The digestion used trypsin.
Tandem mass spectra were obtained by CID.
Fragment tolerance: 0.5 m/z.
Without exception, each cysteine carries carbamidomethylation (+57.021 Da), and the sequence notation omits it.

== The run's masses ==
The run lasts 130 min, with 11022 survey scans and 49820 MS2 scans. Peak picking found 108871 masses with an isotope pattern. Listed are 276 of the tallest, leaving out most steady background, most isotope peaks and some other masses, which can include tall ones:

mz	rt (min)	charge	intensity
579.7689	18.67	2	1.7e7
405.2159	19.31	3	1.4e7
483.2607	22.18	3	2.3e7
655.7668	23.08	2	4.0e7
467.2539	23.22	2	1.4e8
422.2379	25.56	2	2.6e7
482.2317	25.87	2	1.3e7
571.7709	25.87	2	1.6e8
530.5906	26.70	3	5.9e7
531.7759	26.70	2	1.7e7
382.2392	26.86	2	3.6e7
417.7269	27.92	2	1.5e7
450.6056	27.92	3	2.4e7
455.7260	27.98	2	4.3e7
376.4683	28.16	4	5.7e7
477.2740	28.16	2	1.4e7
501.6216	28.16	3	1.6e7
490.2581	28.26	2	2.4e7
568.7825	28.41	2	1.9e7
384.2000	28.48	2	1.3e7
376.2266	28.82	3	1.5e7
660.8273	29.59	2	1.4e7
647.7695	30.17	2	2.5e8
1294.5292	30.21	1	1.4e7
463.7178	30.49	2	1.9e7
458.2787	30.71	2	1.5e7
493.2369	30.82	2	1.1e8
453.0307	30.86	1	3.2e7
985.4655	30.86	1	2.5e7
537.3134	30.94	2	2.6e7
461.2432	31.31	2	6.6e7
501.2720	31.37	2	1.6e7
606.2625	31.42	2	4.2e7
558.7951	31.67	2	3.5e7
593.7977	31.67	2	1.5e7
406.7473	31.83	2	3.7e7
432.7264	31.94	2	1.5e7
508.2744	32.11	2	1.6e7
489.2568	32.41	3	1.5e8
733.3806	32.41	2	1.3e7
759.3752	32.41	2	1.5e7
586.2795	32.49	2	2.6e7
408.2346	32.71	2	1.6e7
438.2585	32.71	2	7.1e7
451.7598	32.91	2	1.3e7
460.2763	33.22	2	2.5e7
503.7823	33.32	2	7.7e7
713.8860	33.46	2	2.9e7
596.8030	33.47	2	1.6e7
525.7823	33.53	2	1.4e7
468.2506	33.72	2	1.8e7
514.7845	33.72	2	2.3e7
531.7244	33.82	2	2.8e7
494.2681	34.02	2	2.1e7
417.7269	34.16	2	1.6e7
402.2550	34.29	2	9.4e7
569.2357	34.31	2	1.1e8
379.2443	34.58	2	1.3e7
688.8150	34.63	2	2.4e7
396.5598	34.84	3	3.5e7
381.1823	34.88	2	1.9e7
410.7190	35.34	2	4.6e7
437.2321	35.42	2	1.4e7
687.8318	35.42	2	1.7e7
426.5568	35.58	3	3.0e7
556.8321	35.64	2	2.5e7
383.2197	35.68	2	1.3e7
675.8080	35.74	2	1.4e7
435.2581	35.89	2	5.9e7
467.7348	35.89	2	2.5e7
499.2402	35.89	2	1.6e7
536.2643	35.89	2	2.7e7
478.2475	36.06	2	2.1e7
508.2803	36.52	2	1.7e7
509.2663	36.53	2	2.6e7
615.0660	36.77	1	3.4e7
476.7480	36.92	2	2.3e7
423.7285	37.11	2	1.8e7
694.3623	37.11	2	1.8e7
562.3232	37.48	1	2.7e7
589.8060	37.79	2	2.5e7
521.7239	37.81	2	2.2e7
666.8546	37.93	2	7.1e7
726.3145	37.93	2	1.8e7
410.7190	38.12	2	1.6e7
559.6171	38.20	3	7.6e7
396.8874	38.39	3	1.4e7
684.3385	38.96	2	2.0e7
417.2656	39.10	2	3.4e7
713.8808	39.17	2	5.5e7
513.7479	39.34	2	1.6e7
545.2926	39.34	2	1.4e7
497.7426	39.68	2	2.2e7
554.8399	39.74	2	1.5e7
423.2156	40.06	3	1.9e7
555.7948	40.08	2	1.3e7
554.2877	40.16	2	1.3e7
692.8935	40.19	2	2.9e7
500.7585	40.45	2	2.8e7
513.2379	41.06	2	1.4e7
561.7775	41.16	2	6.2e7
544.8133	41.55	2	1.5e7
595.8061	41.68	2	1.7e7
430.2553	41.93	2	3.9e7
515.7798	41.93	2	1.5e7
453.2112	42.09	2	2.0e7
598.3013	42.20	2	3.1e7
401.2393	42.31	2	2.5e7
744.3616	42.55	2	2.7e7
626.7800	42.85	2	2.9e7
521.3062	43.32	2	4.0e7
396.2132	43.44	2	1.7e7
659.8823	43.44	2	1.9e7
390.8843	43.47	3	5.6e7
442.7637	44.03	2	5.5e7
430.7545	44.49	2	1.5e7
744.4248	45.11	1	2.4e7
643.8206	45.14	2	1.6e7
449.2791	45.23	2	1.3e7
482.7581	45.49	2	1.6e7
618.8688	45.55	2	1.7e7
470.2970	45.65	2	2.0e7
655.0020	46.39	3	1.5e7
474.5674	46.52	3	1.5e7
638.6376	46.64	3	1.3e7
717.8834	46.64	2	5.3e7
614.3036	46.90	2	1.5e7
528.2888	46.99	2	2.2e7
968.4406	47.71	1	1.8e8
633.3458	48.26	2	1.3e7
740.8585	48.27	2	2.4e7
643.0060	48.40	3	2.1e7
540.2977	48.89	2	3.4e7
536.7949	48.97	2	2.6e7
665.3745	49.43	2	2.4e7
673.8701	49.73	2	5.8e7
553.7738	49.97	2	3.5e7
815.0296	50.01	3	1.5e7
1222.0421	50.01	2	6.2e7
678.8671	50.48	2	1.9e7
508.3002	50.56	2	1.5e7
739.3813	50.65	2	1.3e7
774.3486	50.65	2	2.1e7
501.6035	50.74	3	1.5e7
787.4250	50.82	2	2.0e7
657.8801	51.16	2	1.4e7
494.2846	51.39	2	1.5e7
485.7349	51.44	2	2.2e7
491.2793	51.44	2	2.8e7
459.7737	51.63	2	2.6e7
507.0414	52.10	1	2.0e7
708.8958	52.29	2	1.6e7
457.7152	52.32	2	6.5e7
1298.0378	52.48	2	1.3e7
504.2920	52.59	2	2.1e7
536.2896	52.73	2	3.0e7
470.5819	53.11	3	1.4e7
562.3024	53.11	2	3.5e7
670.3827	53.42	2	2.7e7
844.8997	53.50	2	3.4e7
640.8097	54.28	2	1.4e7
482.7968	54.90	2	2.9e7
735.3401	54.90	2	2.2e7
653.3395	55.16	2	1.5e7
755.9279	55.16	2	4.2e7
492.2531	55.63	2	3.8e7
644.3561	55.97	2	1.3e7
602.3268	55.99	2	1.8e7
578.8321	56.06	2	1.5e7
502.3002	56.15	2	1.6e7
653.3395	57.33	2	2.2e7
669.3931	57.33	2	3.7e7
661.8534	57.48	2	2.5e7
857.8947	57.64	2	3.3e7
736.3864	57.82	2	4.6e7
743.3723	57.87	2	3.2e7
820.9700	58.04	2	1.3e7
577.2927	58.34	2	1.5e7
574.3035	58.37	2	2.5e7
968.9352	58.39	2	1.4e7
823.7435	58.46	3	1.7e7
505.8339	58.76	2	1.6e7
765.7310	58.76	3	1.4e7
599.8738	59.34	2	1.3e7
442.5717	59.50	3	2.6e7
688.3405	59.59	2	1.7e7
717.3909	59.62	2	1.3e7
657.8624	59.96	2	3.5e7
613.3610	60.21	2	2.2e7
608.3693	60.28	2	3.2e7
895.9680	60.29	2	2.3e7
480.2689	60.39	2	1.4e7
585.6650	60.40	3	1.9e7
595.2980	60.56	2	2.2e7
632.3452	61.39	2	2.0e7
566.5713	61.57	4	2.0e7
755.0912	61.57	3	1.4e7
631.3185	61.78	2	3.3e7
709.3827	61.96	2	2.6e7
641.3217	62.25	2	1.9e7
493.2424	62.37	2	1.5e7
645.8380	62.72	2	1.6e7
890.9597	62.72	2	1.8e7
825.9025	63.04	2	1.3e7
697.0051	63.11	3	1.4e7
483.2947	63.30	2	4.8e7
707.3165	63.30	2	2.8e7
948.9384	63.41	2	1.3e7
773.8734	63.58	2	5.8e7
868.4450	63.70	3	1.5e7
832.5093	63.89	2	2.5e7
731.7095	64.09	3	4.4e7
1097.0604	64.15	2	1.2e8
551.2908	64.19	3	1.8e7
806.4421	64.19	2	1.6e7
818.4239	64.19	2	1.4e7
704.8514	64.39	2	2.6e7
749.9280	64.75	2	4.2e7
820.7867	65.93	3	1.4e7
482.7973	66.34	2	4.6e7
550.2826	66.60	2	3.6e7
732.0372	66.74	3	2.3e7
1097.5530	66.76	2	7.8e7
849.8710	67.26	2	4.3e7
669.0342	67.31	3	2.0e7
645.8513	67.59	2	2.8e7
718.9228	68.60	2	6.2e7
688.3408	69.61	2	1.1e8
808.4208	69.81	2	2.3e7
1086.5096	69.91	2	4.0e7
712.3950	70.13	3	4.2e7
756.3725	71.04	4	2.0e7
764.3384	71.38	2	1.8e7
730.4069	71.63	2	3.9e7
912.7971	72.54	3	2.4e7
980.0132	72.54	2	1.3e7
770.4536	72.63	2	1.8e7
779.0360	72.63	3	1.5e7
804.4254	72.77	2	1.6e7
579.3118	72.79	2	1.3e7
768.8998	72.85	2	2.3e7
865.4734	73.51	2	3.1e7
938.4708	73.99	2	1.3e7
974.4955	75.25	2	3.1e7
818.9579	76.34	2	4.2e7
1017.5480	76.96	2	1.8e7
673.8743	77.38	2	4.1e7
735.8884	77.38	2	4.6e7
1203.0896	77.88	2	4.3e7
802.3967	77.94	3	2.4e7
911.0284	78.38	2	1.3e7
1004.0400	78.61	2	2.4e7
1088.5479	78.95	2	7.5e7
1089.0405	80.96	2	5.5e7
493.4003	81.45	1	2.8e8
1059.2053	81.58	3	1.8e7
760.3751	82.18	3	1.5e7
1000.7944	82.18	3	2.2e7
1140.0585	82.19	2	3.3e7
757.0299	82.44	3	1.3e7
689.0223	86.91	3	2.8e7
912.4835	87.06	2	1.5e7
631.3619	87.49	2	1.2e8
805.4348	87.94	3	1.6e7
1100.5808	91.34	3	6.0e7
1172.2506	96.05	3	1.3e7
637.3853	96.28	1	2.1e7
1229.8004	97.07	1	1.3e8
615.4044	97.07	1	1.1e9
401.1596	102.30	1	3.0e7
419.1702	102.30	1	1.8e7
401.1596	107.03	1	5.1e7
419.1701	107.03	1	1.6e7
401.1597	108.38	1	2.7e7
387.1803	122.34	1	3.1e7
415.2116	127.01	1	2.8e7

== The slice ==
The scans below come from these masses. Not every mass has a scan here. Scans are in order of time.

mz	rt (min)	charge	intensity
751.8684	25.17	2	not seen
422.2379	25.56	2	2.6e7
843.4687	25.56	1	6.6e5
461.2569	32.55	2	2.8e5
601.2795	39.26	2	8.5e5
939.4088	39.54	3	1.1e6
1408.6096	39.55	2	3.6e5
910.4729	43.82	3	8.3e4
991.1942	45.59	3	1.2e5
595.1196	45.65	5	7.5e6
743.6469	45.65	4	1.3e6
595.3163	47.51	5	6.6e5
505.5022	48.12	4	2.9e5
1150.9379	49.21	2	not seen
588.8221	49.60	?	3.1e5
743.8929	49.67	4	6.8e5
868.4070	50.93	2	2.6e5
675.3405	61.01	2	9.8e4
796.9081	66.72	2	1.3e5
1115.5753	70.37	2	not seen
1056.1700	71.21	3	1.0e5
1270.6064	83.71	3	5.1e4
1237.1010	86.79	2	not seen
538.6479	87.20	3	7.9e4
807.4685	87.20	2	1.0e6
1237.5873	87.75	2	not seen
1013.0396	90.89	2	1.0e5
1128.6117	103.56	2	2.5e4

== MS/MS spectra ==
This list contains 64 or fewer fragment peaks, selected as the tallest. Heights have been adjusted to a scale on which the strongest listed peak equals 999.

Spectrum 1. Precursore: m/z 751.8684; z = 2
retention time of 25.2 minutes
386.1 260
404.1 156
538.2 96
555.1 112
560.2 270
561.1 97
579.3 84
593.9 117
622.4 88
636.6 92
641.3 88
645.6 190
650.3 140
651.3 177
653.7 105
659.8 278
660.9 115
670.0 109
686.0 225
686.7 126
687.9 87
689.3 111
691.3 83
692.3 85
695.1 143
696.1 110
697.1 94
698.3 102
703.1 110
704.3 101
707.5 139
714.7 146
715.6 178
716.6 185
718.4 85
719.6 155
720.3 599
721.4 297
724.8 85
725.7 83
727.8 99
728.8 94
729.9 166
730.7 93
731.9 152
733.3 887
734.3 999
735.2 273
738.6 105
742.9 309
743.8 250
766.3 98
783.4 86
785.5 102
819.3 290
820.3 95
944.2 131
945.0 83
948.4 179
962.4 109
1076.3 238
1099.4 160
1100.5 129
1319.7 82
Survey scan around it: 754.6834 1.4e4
Proposed peptide: IAGGQQEVCGVEQK
Reliability: high, 99%
Annotation: 404.1 is y3; 560.2 is y5; 720.3 is y6; 819.3 is y7; 948.4 is y8; 1076.3 is y9; 659.8 is y12(2+); 555.1 is b6; 783.4 is b8; 1099.4 is b11; 386.1 is y3-18; 538.2 is b6-17; 766.3 is b8-17; 742.9 is precursor-18(2+); 561.1 is y5+i; 721.4 is y6+i; 820.3 is y7+i; 1100.5 is b11+i

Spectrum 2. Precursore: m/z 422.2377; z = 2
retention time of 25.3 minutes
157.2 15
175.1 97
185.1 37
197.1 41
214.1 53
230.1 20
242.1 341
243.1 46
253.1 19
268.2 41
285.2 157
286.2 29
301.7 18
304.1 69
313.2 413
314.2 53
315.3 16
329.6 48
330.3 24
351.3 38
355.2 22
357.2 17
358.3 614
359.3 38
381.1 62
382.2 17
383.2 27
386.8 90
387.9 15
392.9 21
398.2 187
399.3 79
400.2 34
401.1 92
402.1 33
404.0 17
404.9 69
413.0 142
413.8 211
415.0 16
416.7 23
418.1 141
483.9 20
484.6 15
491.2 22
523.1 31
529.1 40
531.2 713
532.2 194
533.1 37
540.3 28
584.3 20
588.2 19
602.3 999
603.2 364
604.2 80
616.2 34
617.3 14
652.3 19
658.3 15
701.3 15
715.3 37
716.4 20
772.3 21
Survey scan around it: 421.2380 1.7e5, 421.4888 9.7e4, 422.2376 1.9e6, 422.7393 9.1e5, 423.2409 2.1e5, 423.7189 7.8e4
Proposed peptide: AGIALNER
Reliability: high, 99%
Annotation: 175.1 is y1; 304.1 is y2; 418.1 is y3; 531.2 is y4; 602.3 is y5; 715.3 is y6; 358.3 is y6(2+); 772.3 is y7; 386.8 is y7(2+); 242.1 is b3; 313.2 is b4; 540.3 is b6; 401.1 is y3-17; 584.3 is y5-18; 214.1 is a3; 285.2 is a4; 398.2 is a5; 413.0 is precursor-18(2+); 402.1 is y3-17+i; 532.2 is y4+i; 603.2 is y5+i; 716.4 is y6+i

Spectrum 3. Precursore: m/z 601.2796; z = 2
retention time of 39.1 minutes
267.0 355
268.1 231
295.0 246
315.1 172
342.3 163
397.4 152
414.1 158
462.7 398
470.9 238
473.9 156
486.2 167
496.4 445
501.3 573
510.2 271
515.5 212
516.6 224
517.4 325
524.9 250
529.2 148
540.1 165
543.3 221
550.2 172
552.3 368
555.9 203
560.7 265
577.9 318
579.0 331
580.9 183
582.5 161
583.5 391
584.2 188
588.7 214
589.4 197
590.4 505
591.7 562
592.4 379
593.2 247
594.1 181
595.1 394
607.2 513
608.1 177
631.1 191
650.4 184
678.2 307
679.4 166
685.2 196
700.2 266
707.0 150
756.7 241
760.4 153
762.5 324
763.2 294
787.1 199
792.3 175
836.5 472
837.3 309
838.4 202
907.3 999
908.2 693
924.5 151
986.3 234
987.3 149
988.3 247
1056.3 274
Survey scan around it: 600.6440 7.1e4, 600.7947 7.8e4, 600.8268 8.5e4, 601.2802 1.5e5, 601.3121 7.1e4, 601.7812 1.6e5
Proposed peptide: FFDNAPEYAK
Reliability: high, 98%
Annotation: 510.2 is y4; 607.2 is y5; 678.2 is y6; 792.3 is y7; 907.3 is y8; 295.0 is b2; 595.1 is b5; 267.0 is a2; 592.4 is precursor-18(2+); 608.1 is y5+i; 908.2 is y8+i

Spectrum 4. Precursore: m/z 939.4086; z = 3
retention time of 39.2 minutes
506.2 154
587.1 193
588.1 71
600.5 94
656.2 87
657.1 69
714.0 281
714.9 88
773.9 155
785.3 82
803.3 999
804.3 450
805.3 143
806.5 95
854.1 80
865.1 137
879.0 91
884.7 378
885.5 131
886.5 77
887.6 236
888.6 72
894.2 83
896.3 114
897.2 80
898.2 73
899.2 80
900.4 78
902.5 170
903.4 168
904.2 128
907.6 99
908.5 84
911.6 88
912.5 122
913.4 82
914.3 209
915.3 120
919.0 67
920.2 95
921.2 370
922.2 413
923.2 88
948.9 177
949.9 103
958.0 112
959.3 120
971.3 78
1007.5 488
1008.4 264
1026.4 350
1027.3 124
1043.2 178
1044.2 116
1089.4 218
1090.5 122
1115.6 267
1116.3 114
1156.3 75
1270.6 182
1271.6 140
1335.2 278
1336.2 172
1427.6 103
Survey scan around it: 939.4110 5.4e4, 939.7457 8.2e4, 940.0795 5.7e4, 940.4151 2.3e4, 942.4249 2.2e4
Proposed peptide: EEAEQPTEEPAAEEASSEVPAEKTEE
Reliability: fairly high, 90%
Annotation: 506.2 is y4; 803.3 is y7; 887.6 is y17(2+); 1115.6 is y21(2+); 587.1 is b5; 914.3 is b8; 958.0 is b18(2+); 1007.5 is b19(2+); 1156.3 is b22(2+); 896.3 is b8-18; 1026.4 is b9-17; 948.9 is b18-18(2+); 656.2 is a6; 785.3 is b7 or y7-18; 1270.6 is b24(2+) or y24-18(2+); 1335.2 is b25(2+) or y25-18(2+); 588.1 is b5+i; 804.3 is y7+i; 897.2 is b8-18+i; 915.3 is b8+i; 1027.3 is b9-17+i

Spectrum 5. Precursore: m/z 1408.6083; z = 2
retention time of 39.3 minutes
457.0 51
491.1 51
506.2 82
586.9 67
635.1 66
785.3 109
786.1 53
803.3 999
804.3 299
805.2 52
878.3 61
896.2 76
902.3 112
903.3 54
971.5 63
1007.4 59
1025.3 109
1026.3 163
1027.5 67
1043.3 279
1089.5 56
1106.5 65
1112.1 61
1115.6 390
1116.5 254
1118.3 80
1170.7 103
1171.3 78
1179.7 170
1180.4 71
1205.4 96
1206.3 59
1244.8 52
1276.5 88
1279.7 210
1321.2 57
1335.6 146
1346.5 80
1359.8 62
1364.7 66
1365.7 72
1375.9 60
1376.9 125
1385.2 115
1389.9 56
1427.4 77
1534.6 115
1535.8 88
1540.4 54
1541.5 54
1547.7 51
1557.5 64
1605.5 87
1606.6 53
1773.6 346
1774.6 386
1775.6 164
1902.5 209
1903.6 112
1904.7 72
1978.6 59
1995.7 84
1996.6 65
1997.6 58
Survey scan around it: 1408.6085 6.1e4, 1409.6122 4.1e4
The same neutral mass as scan 4, in a different charge state and at about the same time. Recurring here: that scan's b5, y4, y7 and y21(2+).
Proposed peptide: EEAEQPTEEPAAEEASSEVPAEKTEE
Reliability: high, 99%
Annotation: 506.2 is y4; 635.1 is y5; 803.3 is y7; 902.3 is y8; 1118.3 is y10; 1205.4 is y11; 1276.5 is y12; 1534.6 is y14; 1605.5 is y15; 1773.6 is y17; 1902.5 is y18; 1115.6 is y21(2+); 1179.7 is y22(2+); 1279.7 is y24(2+); 586.9 is b5; 785.3 is b7; 1043.3 is b9; 1540.4 is b14; 878.3 is y17-18(2+); 1106.5 is y21-18(2+); 1170.7 is y22-18(2+); 896.2 is b8-18; 1025.3 is b9-18; 1026.3 is b9-17; 1995.7 is b19-18; 804.3 is y7+i; 903.3 is y8+i; 1027.5 is b9-17+i; 1206.3 is y11+i; 1541.5 is b14+i; 1606.6 is y15+i; 1774.6 is y17+i; 1903.6 is y18+i

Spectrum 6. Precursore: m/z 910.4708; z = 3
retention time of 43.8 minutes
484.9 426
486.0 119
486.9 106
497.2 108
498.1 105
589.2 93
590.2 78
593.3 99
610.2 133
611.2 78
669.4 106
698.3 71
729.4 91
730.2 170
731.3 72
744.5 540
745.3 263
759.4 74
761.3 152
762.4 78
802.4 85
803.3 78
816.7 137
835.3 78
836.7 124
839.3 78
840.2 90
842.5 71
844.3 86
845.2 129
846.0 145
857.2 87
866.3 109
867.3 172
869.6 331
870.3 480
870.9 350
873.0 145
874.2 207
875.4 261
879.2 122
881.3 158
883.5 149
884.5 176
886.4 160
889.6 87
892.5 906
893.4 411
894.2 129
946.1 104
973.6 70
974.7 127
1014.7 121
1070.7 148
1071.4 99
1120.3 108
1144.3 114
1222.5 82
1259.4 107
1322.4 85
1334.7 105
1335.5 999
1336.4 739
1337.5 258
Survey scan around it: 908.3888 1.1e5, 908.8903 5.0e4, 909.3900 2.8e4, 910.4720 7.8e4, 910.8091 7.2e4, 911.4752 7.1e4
Proposed peptide: LPAAHVIHTVGPIYDGDKN(deam)PEESLR
Reliability: very low, 25%
Alternative assignments: LPAAHVIHTVGPIYDGDKNPEESLR selected as M+1 (very low, 10%)
A deamidated peptide is hard to tell from a heavier isotope of the unmodified one.
Annotation, taking the likeliest candidate: 730.2 is y6; 845.2 is y7; 973.6 is y8; 846.0 is y15(2+); 946.1 is y17(2+); 1014.7 is y18(2+); 873.0 is y24(3+); 839.3 is b8; 879.2 is b17(2+); 870.3 is b17-18(2+); 1071.4 is y19(2+) or y9-17; 731.3 is y6+i

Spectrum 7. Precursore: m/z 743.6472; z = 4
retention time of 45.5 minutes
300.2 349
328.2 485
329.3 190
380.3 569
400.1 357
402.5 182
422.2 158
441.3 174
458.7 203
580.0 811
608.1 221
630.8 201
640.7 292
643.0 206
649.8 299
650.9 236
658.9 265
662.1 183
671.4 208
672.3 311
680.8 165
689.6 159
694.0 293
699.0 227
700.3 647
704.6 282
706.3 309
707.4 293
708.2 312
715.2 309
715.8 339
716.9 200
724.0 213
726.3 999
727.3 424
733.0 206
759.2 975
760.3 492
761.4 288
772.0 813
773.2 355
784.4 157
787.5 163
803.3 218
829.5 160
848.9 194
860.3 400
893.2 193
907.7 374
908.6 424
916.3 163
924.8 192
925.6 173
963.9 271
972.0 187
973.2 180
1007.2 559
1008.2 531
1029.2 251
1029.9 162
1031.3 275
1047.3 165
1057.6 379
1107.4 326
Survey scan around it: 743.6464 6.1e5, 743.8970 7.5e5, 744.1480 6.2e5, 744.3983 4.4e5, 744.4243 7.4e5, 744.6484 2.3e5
Proposed peptide: SLNDHHVLLEGTLLKPNMVTPGSENKK
Reliability: high, 99%
Annotation: 759.2 is y7; 380.3 is y7(2+); 860.3 is y8; 907.7 is y17(2+); 972.0 is y18(2+); 724.0 is y20(3+); 924.8 is y25(3+); 803.3 is b7; 402.5 is b7(2+); 916.3 is b8; 458.7 is b8(2+); 580.0 is b10(2+); 658.9 is b12(2+); 1007.2 is b18(2+); 1107.4 is b20(2+); 715.2 is y13(2+) or b13(2+); 772.0 is y14(2+) or b14(2+); 760.3 is y7+i

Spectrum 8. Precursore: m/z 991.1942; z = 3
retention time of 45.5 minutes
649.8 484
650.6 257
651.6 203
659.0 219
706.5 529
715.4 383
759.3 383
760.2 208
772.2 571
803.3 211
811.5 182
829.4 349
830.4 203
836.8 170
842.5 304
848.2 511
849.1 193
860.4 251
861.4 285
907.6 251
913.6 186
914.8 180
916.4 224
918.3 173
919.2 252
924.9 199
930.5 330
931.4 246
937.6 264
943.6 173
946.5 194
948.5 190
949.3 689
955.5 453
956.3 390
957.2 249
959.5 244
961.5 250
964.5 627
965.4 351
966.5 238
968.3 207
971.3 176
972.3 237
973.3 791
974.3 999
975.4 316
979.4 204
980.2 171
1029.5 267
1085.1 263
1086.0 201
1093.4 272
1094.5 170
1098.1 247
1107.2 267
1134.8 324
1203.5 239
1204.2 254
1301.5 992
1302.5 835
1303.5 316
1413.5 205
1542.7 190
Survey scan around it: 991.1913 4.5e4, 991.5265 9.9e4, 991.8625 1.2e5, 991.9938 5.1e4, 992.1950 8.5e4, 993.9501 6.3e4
The same neutral mass as scan 7, in a different charge state and at about the same time. The peaks in common include that scan's b7, b8, b12(2+), b20(2+), y7, y8, y17(2+) and y18(2+).
Proposed peptide: SLNDHHVLLEGTLLKPNMVTPGSENKK
Reliability: high, 99%
Annotation: 759.3 is y7; 860.4 is y8; 959.5 is y9; 1301.5 is y12; 907.6 is y17(2+); 972.3 is y18(2+); 1085.1 is y20(2+); 1134.8 is y21(2+); 1203.5 is y22(2+); 848.2 is y23(3+); 803.3 is b7; 916.4 is b8; 1029.5 is b9; 659.0 is b12(2+); 1107.2 is b20(2+); 1413.5 is b26(2+); 1098.1 is b20-18(2+); 715.4 is y13(2+) or b13(2+); 772.2 is y14(2+) or b14(2+); 1542.7 is y14 or b14; 760.2 is y7+i; 1302.5 is y12+i

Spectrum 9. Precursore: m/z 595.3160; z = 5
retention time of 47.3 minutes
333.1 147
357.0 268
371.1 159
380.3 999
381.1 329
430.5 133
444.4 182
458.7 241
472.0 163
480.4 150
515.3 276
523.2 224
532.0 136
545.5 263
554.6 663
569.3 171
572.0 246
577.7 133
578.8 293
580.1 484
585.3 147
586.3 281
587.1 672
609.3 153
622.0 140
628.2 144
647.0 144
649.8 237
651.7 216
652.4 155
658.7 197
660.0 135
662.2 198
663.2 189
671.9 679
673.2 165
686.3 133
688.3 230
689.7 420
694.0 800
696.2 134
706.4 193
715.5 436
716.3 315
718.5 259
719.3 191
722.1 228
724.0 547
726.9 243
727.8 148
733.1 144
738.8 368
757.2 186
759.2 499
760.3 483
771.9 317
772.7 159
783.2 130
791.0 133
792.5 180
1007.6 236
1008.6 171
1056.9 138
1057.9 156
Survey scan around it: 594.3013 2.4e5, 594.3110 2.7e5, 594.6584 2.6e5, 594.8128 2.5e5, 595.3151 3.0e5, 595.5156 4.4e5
Against scan 7, this peptide measures about 0.98 Da heavier. Shared peaks include that scan's b8(2+), b10(2+), b18(2+), y7, y7(2+) and y20(3+).
Proposed peptide: SLNDHHVLLEGTLLKPN(deam)MVTPGSENKK
Reliability: medium, 80%
Annotation: 662.2 is y6; 759.2 is y7; 380.3 is y7(2+); 480.4 is y9(2+); 716.3 is y13(2+); 724.0 is y20(3+); 458.7 is b8(2+); 580.1 is b10(2+); 715.5 is b13(2+); 771.9 is b14(2+); 1007.6 is b18(2+); 738.8 is b20(3+); 686.3 is b6-18

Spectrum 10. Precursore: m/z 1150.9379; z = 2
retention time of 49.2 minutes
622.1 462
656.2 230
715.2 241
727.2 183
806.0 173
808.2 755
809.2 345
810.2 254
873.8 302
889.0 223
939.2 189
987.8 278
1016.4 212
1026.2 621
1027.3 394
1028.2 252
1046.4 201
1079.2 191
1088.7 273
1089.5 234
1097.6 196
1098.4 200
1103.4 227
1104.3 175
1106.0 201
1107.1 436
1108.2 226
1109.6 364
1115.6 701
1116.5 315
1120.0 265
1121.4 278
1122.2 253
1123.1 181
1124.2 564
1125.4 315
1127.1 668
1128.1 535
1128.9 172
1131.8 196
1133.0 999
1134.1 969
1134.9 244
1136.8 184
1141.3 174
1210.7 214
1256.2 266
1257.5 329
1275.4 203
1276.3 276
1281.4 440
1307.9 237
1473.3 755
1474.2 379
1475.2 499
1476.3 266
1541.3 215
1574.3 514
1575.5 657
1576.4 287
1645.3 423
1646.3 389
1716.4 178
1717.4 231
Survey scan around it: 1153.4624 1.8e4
Proposed peptide: MPVAGEAATGCDDSMWCGDDR
Reliability: high, 99%
Annotation: 622.1 is y5; 808.2 is y6; 939.2 is y7; 1026.2 is y8; 1141.3 is y9; 1256.2 is y10; 1473.3 is y12; 1574.3 is y13; 1645.3 is y14; 1716.4 is y15; 656.2 is b7; 727.2 is b8; 1275.4 is b13; 809.2 is y6+i; 1027.3 is y8+i; 1474.2 is y12+i; 1646.3 is y14+i; 1717.4 is y15+i

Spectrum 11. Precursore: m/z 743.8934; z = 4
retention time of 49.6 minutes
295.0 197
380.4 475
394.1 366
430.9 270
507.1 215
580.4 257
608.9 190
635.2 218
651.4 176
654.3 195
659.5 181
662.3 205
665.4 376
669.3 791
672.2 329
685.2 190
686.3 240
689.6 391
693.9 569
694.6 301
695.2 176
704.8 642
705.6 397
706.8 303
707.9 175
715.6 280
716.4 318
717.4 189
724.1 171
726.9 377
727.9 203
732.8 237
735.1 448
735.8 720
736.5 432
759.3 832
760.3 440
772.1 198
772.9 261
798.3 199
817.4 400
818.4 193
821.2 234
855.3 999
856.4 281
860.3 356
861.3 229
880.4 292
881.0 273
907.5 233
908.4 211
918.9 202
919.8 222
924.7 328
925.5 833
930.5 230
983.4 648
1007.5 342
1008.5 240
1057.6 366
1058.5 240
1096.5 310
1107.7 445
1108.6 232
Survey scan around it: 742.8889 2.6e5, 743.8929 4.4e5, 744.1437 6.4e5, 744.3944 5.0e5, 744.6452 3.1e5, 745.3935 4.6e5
Against scan 8, the neutral mass is about 0.98 Da heavier. The peaks in common include that scan's b20(2+), y7, y8 and y17(2+).
Proposed peptide: SLN(deam)DHHVLLEGTLLKPNMVTPGSENKK
Reliability: medium, 75%
Annotation: 662.3 is y6; 759.3 is y7; 860.3 is y8; 651.4 is y12(2+); 715.6 is y13(2+); 772.1 is y14(2+); 907.5 is y17(2+); 608.9 is b11(2+); 659.5 is b12(2+); 716.4 is b13(2+); 1007.5 is b18(2+); 672.2 is b18(3+); 1107.7 is b20(2+); 430.9 is b4 or y8(2+); 760.3 is y7+i; 861.3 is y8+i

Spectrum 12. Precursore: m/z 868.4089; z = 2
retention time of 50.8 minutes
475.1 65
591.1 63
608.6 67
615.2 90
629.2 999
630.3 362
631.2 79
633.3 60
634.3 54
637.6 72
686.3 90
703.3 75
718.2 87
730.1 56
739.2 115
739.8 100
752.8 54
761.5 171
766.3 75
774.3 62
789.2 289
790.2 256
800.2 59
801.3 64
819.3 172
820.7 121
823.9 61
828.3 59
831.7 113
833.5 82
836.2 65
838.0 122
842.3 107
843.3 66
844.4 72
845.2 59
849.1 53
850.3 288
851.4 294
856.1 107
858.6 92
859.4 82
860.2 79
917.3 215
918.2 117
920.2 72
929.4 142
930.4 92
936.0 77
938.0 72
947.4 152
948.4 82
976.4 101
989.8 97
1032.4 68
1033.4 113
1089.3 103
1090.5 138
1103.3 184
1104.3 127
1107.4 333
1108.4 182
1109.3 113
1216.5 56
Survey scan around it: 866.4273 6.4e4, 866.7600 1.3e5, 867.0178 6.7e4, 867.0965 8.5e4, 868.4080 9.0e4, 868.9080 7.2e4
Proposed peptide: TLSFAIADGACPGNEGR
Reliability: high, 99%
Annotation: 475.1 is y4; 629.2 is y6; 789.2 is y7; 917.3 is y9; 1032.4 is y10; 1103.3 is y11; 1216.5 is y12; 608.6 is y12(2+); 761.5 is y15(2+); 633.3 is b6; 819.3 is b8; 947.4 is b10; 1107.4 is b11; 842.3 is y8-18; 615.2 is b6-18; 686.3 is b7-18; 801.3 is b8-18; 929.4 is b10-18; 630.3 is y6+i; 918.2 is y9+i; 930.4 is b10-18+i; 948.4 is b10+i; 1104.3 is y11+i; 1108.4 is b11+i

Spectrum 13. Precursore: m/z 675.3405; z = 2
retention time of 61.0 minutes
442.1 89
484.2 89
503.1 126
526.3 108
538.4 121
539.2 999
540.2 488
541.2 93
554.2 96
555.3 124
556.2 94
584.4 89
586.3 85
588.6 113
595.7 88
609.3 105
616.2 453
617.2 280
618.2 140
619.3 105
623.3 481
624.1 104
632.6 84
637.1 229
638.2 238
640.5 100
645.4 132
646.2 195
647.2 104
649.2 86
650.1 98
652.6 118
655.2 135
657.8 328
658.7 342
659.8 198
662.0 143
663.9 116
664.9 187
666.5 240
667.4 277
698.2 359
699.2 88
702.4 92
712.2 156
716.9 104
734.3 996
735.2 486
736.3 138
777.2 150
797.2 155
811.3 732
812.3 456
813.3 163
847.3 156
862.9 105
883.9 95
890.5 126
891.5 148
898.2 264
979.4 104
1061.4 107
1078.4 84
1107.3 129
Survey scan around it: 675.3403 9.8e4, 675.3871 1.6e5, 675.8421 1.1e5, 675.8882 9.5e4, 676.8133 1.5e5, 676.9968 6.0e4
Proposed peptide: LEEMIPVFESR
Reliability: low, 55%
Annotation: 637.1 is y5; 734.3 is y6; 847.3 is y7; 1107.3 is y9; 554.2 is y9(2+); 503.1 is b4; 616.2 is b5; 735.2 is y6+i

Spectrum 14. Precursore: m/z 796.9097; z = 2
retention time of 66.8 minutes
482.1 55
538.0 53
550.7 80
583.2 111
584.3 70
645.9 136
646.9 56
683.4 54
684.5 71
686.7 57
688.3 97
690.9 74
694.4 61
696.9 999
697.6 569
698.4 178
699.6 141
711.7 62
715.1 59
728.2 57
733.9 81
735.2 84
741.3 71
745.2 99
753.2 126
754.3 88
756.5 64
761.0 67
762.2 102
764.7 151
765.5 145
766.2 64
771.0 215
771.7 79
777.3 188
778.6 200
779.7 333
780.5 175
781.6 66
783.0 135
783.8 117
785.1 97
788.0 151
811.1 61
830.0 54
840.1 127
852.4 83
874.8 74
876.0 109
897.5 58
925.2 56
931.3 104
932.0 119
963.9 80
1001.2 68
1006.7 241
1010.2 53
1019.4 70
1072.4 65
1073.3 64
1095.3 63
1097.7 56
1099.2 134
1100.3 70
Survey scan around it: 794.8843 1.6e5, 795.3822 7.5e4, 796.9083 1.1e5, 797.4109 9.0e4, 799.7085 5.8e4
Proposed peptide: SLPSLNEVGLTCFR
Reliability: medium, 65%
Annotation: 482.1 is y3; 583.2 is y4; 753.2 is y6; 852.4 is y7; 1095.3 is y9; 696.9 is y12(2+); 741.3 is b7; 897.5 is b9; 735.2 is y6-18; 788.0 is precursor-18(2+)

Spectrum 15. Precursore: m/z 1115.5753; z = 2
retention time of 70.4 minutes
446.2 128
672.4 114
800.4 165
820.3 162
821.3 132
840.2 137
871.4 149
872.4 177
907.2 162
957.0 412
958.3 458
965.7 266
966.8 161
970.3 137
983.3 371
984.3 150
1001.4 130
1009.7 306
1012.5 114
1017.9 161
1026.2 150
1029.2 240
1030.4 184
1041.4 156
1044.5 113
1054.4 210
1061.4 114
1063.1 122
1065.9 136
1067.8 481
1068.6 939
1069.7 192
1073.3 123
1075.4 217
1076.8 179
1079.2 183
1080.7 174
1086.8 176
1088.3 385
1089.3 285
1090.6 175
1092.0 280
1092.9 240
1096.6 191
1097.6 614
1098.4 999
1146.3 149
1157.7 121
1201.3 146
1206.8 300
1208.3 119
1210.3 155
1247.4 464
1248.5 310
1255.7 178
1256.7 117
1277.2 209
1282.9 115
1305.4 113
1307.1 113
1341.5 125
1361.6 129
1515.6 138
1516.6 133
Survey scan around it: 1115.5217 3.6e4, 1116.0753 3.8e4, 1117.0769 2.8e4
Proposed peptide: VLNCEVNDQEASAQLLSLVK
Reliability: high, 98%
Annotation: 446.2 is y4; 672.4 is y6; 800.4 is y7; 871.4 is y8; 958.3 is y9; 1009.7 is y18(2+); 1054.4 is b9-18; 1341.5 is b12-18; 1044.5 is a9

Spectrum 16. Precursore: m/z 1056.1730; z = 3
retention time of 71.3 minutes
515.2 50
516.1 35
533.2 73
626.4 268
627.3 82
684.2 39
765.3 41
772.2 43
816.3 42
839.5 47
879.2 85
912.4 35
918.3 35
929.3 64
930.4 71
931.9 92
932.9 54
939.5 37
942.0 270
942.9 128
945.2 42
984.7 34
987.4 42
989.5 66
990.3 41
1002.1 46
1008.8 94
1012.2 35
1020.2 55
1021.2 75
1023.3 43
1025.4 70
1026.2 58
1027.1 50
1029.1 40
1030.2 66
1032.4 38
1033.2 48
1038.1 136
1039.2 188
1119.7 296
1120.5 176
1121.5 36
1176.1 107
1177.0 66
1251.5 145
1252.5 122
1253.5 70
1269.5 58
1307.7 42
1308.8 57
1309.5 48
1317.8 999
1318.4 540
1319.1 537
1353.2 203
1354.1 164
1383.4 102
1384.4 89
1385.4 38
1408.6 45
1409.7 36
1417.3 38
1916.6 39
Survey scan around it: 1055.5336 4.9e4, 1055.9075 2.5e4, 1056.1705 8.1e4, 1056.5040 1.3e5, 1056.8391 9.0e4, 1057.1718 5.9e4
Proposed peptide: FSVQAPGEIPYN(deam)GIYYDPPDEEKYVFK
Reliability: fairly high, 95%
Annotation: 1251.5 is y10; 626.4 is y10(2+); 765.3 is y12(2+); 931.9 is y15(2+); 989.5 is y16(2+); 1119.7 is y18(2+); 1176.1 is y19(2+); 1317.8 is y22(2+); 1353.2 is y23(2+); 1417.3 is y24(2+); 945.2 is y24(3+); 533.2 is b5; 816.3 is b8; 929.3 is b9; 515.2 is b5-18; 912.4 is b9-17; 1252.5 is y10+i

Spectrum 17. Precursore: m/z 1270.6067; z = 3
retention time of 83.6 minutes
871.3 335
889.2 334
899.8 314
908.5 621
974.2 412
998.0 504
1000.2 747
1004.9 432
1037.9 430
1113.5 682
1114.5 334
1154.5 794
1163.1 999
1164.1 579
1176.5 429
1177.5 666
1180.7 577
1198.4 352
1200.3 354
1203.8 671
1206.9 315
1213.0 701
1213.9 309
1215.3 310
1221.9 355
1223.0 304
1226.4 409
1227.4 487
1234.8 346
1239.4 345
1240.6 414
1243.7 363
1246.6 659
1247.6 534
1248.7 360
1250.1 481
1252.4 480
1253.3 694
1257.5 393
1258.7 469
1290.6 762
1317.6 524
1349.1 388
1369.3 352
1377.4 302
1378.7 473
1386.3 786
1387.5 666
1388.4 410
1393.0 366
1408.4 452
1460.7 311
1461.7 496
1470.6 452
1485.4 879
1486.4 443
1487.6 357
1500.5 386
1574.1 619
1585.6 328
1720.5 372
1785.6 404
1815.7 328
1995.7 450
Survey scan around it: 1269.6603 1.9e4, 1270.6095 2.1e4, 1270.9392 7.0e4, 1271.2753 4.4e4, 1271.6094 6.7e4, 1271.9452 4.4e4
Proposed peptide: WQAHGPLVSTVNPADNQPIAEVVEGSLEDYEEGMK
Reliability: fairly high, 90%
Annotation: 871.3 is y7; 1000.2 is y8; 1200.3 is y10; 1257.5 is y11; 1386.3 is y12; 1485.4 is y13; 998.0 is y18(2+); 1317.6 is y24(2+); 889.2 is b8; 1290.6 is b12; 1815.7 is b17; 908.5 is b17(2+); 1163.1 is b22(2+); 1213.0 is b23(2+); 1349.1 is b26(2+); 1470.6 is b28(2+); 1113.5 is b21(2+) or y9; 1176.5 is b11 or y21(2+); 1486.4 is y13+i

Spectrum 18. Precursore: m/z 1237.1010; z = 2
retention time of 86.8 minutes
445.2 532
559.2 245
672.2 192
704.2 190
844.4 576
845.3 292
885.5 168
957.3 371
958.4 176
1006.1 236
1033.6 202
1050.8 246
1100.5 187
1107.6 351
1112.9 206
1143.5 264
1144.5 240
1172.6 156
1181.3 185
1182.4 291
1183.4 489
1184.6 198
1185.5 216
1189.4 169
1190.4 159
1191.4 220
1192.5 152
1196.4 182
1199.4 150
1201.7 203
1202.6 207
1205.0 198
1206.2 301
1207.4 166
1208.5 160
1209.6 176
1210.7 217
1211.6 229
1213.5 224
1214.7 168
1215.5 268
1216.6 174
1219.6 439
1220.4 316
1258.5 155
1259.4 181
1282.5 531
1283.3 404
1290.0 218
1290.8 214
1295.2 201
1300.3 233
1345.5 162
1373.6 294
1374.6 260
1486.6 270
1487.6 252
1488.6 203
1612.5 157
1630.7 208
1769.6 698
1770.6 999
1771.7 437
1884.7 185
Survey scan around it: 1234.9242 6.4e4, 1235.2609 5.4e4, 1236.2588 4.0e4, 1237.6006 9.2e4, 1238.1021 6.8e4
Proposed peptide: LFLSENPGELDDWLGDLNPNSK
Reliability: high, 99%
Annotation: 445.2 is y4; 559.2 is y5; 672.2 is y6; 844.4 is y8; 957.3 is y9; 1143.5 is y10; 1258.5 is y11; 1373.6 is y12; 1486.6 is y13; 1769.6 is y16; 885.5 is y16(2+); 704.2 is b6; 1100.5 is b10; 1215.5 is b11; 845.3 is y8+i; 958.4 is y9+i; 1144.5 is y10+i; 1216.6 is b11+i; 1374.6 is y12+i; 1487.6 is y13+i

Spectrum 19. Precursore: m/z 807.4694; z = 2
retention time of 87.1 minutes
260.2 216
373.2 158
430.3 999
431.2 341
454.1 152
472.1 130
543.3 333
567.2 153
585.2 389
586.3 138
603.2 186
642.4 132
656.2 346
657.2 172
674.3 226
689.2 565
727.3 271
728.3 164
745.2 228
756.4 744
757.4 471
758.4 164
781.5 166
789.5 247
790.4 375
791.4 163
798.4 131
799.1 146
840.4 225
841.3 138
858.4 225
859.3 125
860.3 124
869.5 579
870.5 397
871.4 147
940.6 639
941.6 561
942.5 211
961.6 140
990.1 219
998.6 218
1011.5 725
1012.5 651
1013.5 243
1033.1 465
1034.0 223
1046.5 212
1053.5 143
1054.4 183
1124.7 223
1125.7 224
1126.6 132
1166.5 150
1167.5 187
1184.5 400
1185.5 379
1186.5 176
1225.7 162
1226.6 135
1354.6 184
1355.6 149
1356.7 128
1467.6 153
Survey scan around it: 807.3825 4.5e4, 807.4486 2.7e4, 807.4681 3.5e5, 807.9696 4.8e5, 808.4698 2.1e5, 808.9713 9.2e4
Proposed peptide: EGMATLAALNVLGIIK
Reliability: high, 99%
Annotation: 260.2 is y2; 373.2 is y3; 430.3 is y4; 543.3 is y5; 642.4 is y6; 756.4 is y7; 869.5 is y8; 940.6 is y9; 1011.5 is y10; 1124.7 is y11; 1225.7 is y12; 603.2 is b6; 674.3 is b7; 745.2 is b8; 858.4 is b9; 1184.5 is b12; 1354.6 is b14; 472.1 is b5-18; 585.2 is b6-18; 656.2 is b7-18; 727.3 is b8-18; 840.4 is b9-18; 1053.5 is b11-18; 1054.4 is b11-17; 1166.5 is b12-18; 1167.5 is b12-17; 798.4 is precursor-18(2+); 431.2 is y4+i; 586.3 is b6-18+i; 657.2 is b7-18+i; 728.3 is b8-18+i; 757.4 is y7+i; 841.3 is b9-18+i; 859.3 is b9+i; 870.5 is y8+i; 1226.6 is y12+i; 1355.6 is b14+i

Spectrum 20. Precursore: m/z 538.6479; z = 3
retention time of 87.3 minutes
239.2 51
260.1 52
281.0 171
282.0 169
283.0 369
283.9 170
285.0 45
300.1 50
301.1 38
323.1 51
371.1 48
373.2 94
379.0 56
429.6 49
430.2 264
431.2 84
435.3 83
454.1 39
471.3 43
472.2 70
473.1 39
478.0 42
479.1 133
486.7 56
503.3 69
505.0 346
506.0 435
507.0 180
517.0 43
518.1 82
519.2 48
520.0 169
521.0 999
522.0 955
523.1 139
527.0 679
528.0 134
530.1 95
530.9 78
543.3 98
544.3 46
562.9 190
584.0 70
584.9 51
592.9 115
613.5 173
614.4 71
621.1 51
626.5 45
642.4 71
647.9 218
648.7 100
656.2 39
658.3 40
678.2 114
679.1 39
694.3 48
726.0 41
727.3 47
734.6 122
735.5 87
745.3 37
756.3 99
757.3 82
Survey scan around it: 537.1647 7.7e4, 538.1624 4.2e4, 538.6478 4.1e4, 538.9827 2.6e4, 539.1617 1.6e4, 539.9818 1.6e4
Same neutral mass as scan 19, in a different charge state and at about the same time. Shared peaks include that scan's b8, y2, y3, y4, y5, y6 and y7.
Proposed peptide: EGMATLAALNVLGIIK
Reliability: high, 99%
Annotation: 260.1 is y2; 373.2 is y3; 430.2 is y4; 543.3 is y5; 642.4 is y6; 756.3 is y7; 435.3 is y8(2+); 506.0 is y10(2+); 562.9 is y11(2+); 613.5 is y12(2+); 745.3 is b8; 592.9 is b12(2+); 678.2 is b14(2+); 656.2 is b7-18; 431.2 is y4+i; 544.3 is y5+i

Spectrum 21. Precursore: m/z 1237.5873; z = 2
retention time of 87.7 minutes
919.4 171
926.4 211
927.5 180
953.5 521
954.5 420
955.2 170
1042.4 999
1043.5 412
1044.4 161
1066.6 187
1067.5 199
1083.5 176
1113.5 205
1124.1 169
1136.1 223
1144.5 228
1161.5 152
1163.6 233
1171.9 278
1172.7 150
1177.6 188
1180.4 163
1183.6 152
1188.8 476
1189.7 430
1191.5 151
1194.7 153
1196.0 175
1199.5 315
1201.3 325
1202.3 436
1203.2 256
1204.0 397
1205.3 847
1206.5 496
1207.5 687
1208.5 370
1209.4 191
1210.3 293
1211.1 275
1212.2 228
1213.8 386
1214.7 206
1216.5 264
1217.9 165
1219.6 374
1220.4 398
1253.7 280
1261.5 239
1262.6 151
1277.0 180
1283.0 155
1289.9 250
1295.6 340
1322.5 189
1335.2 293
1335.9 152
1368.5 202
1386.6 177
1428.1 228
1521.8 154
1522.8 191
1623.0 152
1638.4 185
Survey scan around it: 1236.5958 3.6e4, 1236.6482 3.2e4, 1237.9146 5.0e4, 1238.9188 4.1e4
Proposed peptide: unidentified

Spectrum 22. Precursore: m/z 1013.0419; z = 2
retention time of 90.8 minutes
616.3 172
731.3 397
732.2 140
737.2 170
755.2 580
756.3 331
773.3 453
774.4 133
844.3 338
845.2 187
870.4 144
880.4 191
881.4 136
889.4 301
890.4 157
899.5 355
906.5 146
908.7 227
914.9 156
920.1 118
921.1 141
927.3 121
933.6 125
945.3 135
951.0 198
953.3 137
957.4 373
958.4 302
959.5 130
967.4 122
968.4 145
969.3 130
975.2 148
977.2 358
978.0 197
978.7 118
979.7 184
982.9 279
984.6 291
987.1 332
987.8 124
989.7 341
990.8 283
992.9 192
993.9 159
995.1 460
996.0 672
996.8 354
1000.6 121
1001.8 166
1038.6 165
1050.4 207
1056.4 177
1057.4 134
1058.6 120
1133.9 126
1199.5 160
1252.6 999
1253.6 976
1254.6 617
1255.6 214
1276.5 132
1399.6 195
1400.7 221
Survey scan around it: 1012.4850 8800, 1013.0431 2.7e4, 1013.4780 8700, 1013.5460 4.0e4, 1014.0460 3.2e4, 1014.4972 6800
Proposed peptide: TFFETFPVVLIDGDGIVR
Reliability: high, 99%
Annotation: 616.3 is y6; 731.3 is y7; 844.3 is y8; 957.4 is y9; 1056.4 is y10; 1252.6 is y12; 1399.6 is y13; 889.4 is y16(2+); 773.3 is b6; 870.4 is b7; 755.2 is b6-18; 1050.4 is b9-18; 1276.5 is b11-18; 732.2 is y7+i; 756.3 is b6-18+i; 774.4 is b6+i; 845.2 is y8+i; 1057.4 is y10+i; 1253.6 is y12+i

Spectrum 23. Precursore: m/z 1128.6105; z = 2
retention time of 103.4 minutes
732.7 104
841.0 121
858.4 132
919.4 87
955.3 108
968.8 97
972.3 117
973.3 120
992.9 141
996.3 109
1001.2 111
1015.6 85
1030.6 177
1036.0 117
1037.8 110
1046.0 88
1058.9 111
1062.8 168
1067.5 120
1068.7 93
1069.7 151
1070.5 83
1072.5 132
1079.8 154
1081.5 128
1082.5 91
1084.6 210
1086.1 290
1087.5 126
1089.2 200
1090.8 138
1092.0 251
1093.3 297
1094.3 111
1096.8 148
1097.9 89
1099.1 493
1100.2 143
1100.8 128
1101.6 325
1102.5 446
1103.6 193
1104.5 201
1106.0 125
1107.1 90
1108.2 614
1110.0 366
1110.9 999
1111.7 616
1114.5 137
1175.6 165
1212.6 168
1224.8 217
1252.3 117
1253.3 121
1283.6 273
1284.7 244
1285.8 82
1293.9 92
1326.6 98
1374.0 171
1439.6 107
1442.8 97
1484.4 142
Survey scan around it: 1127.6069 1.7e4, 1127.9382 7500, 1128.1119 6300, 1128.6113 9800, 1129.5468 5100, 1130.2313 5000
Proposed peptide: no peptide assigned

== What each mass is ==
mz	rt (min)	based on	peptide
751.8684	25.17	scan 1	IAGGQQEVCGVEQK
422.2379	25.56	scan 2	AGIALNER
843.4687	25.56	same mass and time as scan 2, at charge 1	AGIALNER
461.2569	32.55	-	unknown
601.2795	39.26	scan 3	FFDNAPEYAK
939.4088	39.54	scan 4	EEAEQPTEEPAAEEASSEVPAEKTEE
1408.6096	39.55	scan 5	EEAEQPTEEPAAEEASSEVPAEKTEE
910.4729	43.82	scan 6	LPAAHVIHTVGPIYDGDKN(deam)PEESLR (only a guess)
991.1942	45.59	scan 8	SLNDHHVLLEGTLLKPNMVTPGSENKK
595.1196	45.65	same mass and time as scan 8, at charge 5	SLNDHHVLLEGTLLKPNMVTPGSENKK
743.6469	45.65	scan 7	SLNDHHVLLEGTLLKPNMVTPGSENKK
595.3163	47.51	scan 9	SLNDHHVLLEGTLLKPN(deam)MVTPGSENKK (uncertain)
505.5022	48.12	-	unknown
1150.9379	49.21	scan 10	MPVAGEAATGCDDSMWCGDDR
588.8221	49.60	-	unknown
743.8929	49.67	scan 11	SLN(deam)DHHVLLEGTLLKPNMVTPGSENKK (uncertain)
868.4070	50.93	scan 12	TLSFAIADGACPGNEGR
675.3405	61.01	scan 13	LEEMIPVFESR (uncertain)
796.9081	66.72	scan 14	SLPSLNEVGLTCFR (uncertain)
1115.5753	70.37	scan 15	VLNCEVNDQEASAQLLSLVK
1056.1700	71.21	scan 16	FSVQAPGEIPYN(deam)GIYYDPPDEEKYVFK
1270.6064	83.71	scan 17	WQAHGPLVSTVNPADNQPIAEVVEGSLEDYEEGMK
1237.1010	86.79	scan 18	LFLSENPGELDDWLGDLNPNSK
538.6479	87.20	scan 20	EGMATLAALNVLGIIK
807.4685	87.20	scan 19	EGMATLAALNVLGIIK
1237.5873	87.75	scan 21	unknown
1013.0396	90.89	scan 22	TFFETFPVVLIDGDGIVR
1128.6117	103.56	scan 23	unknown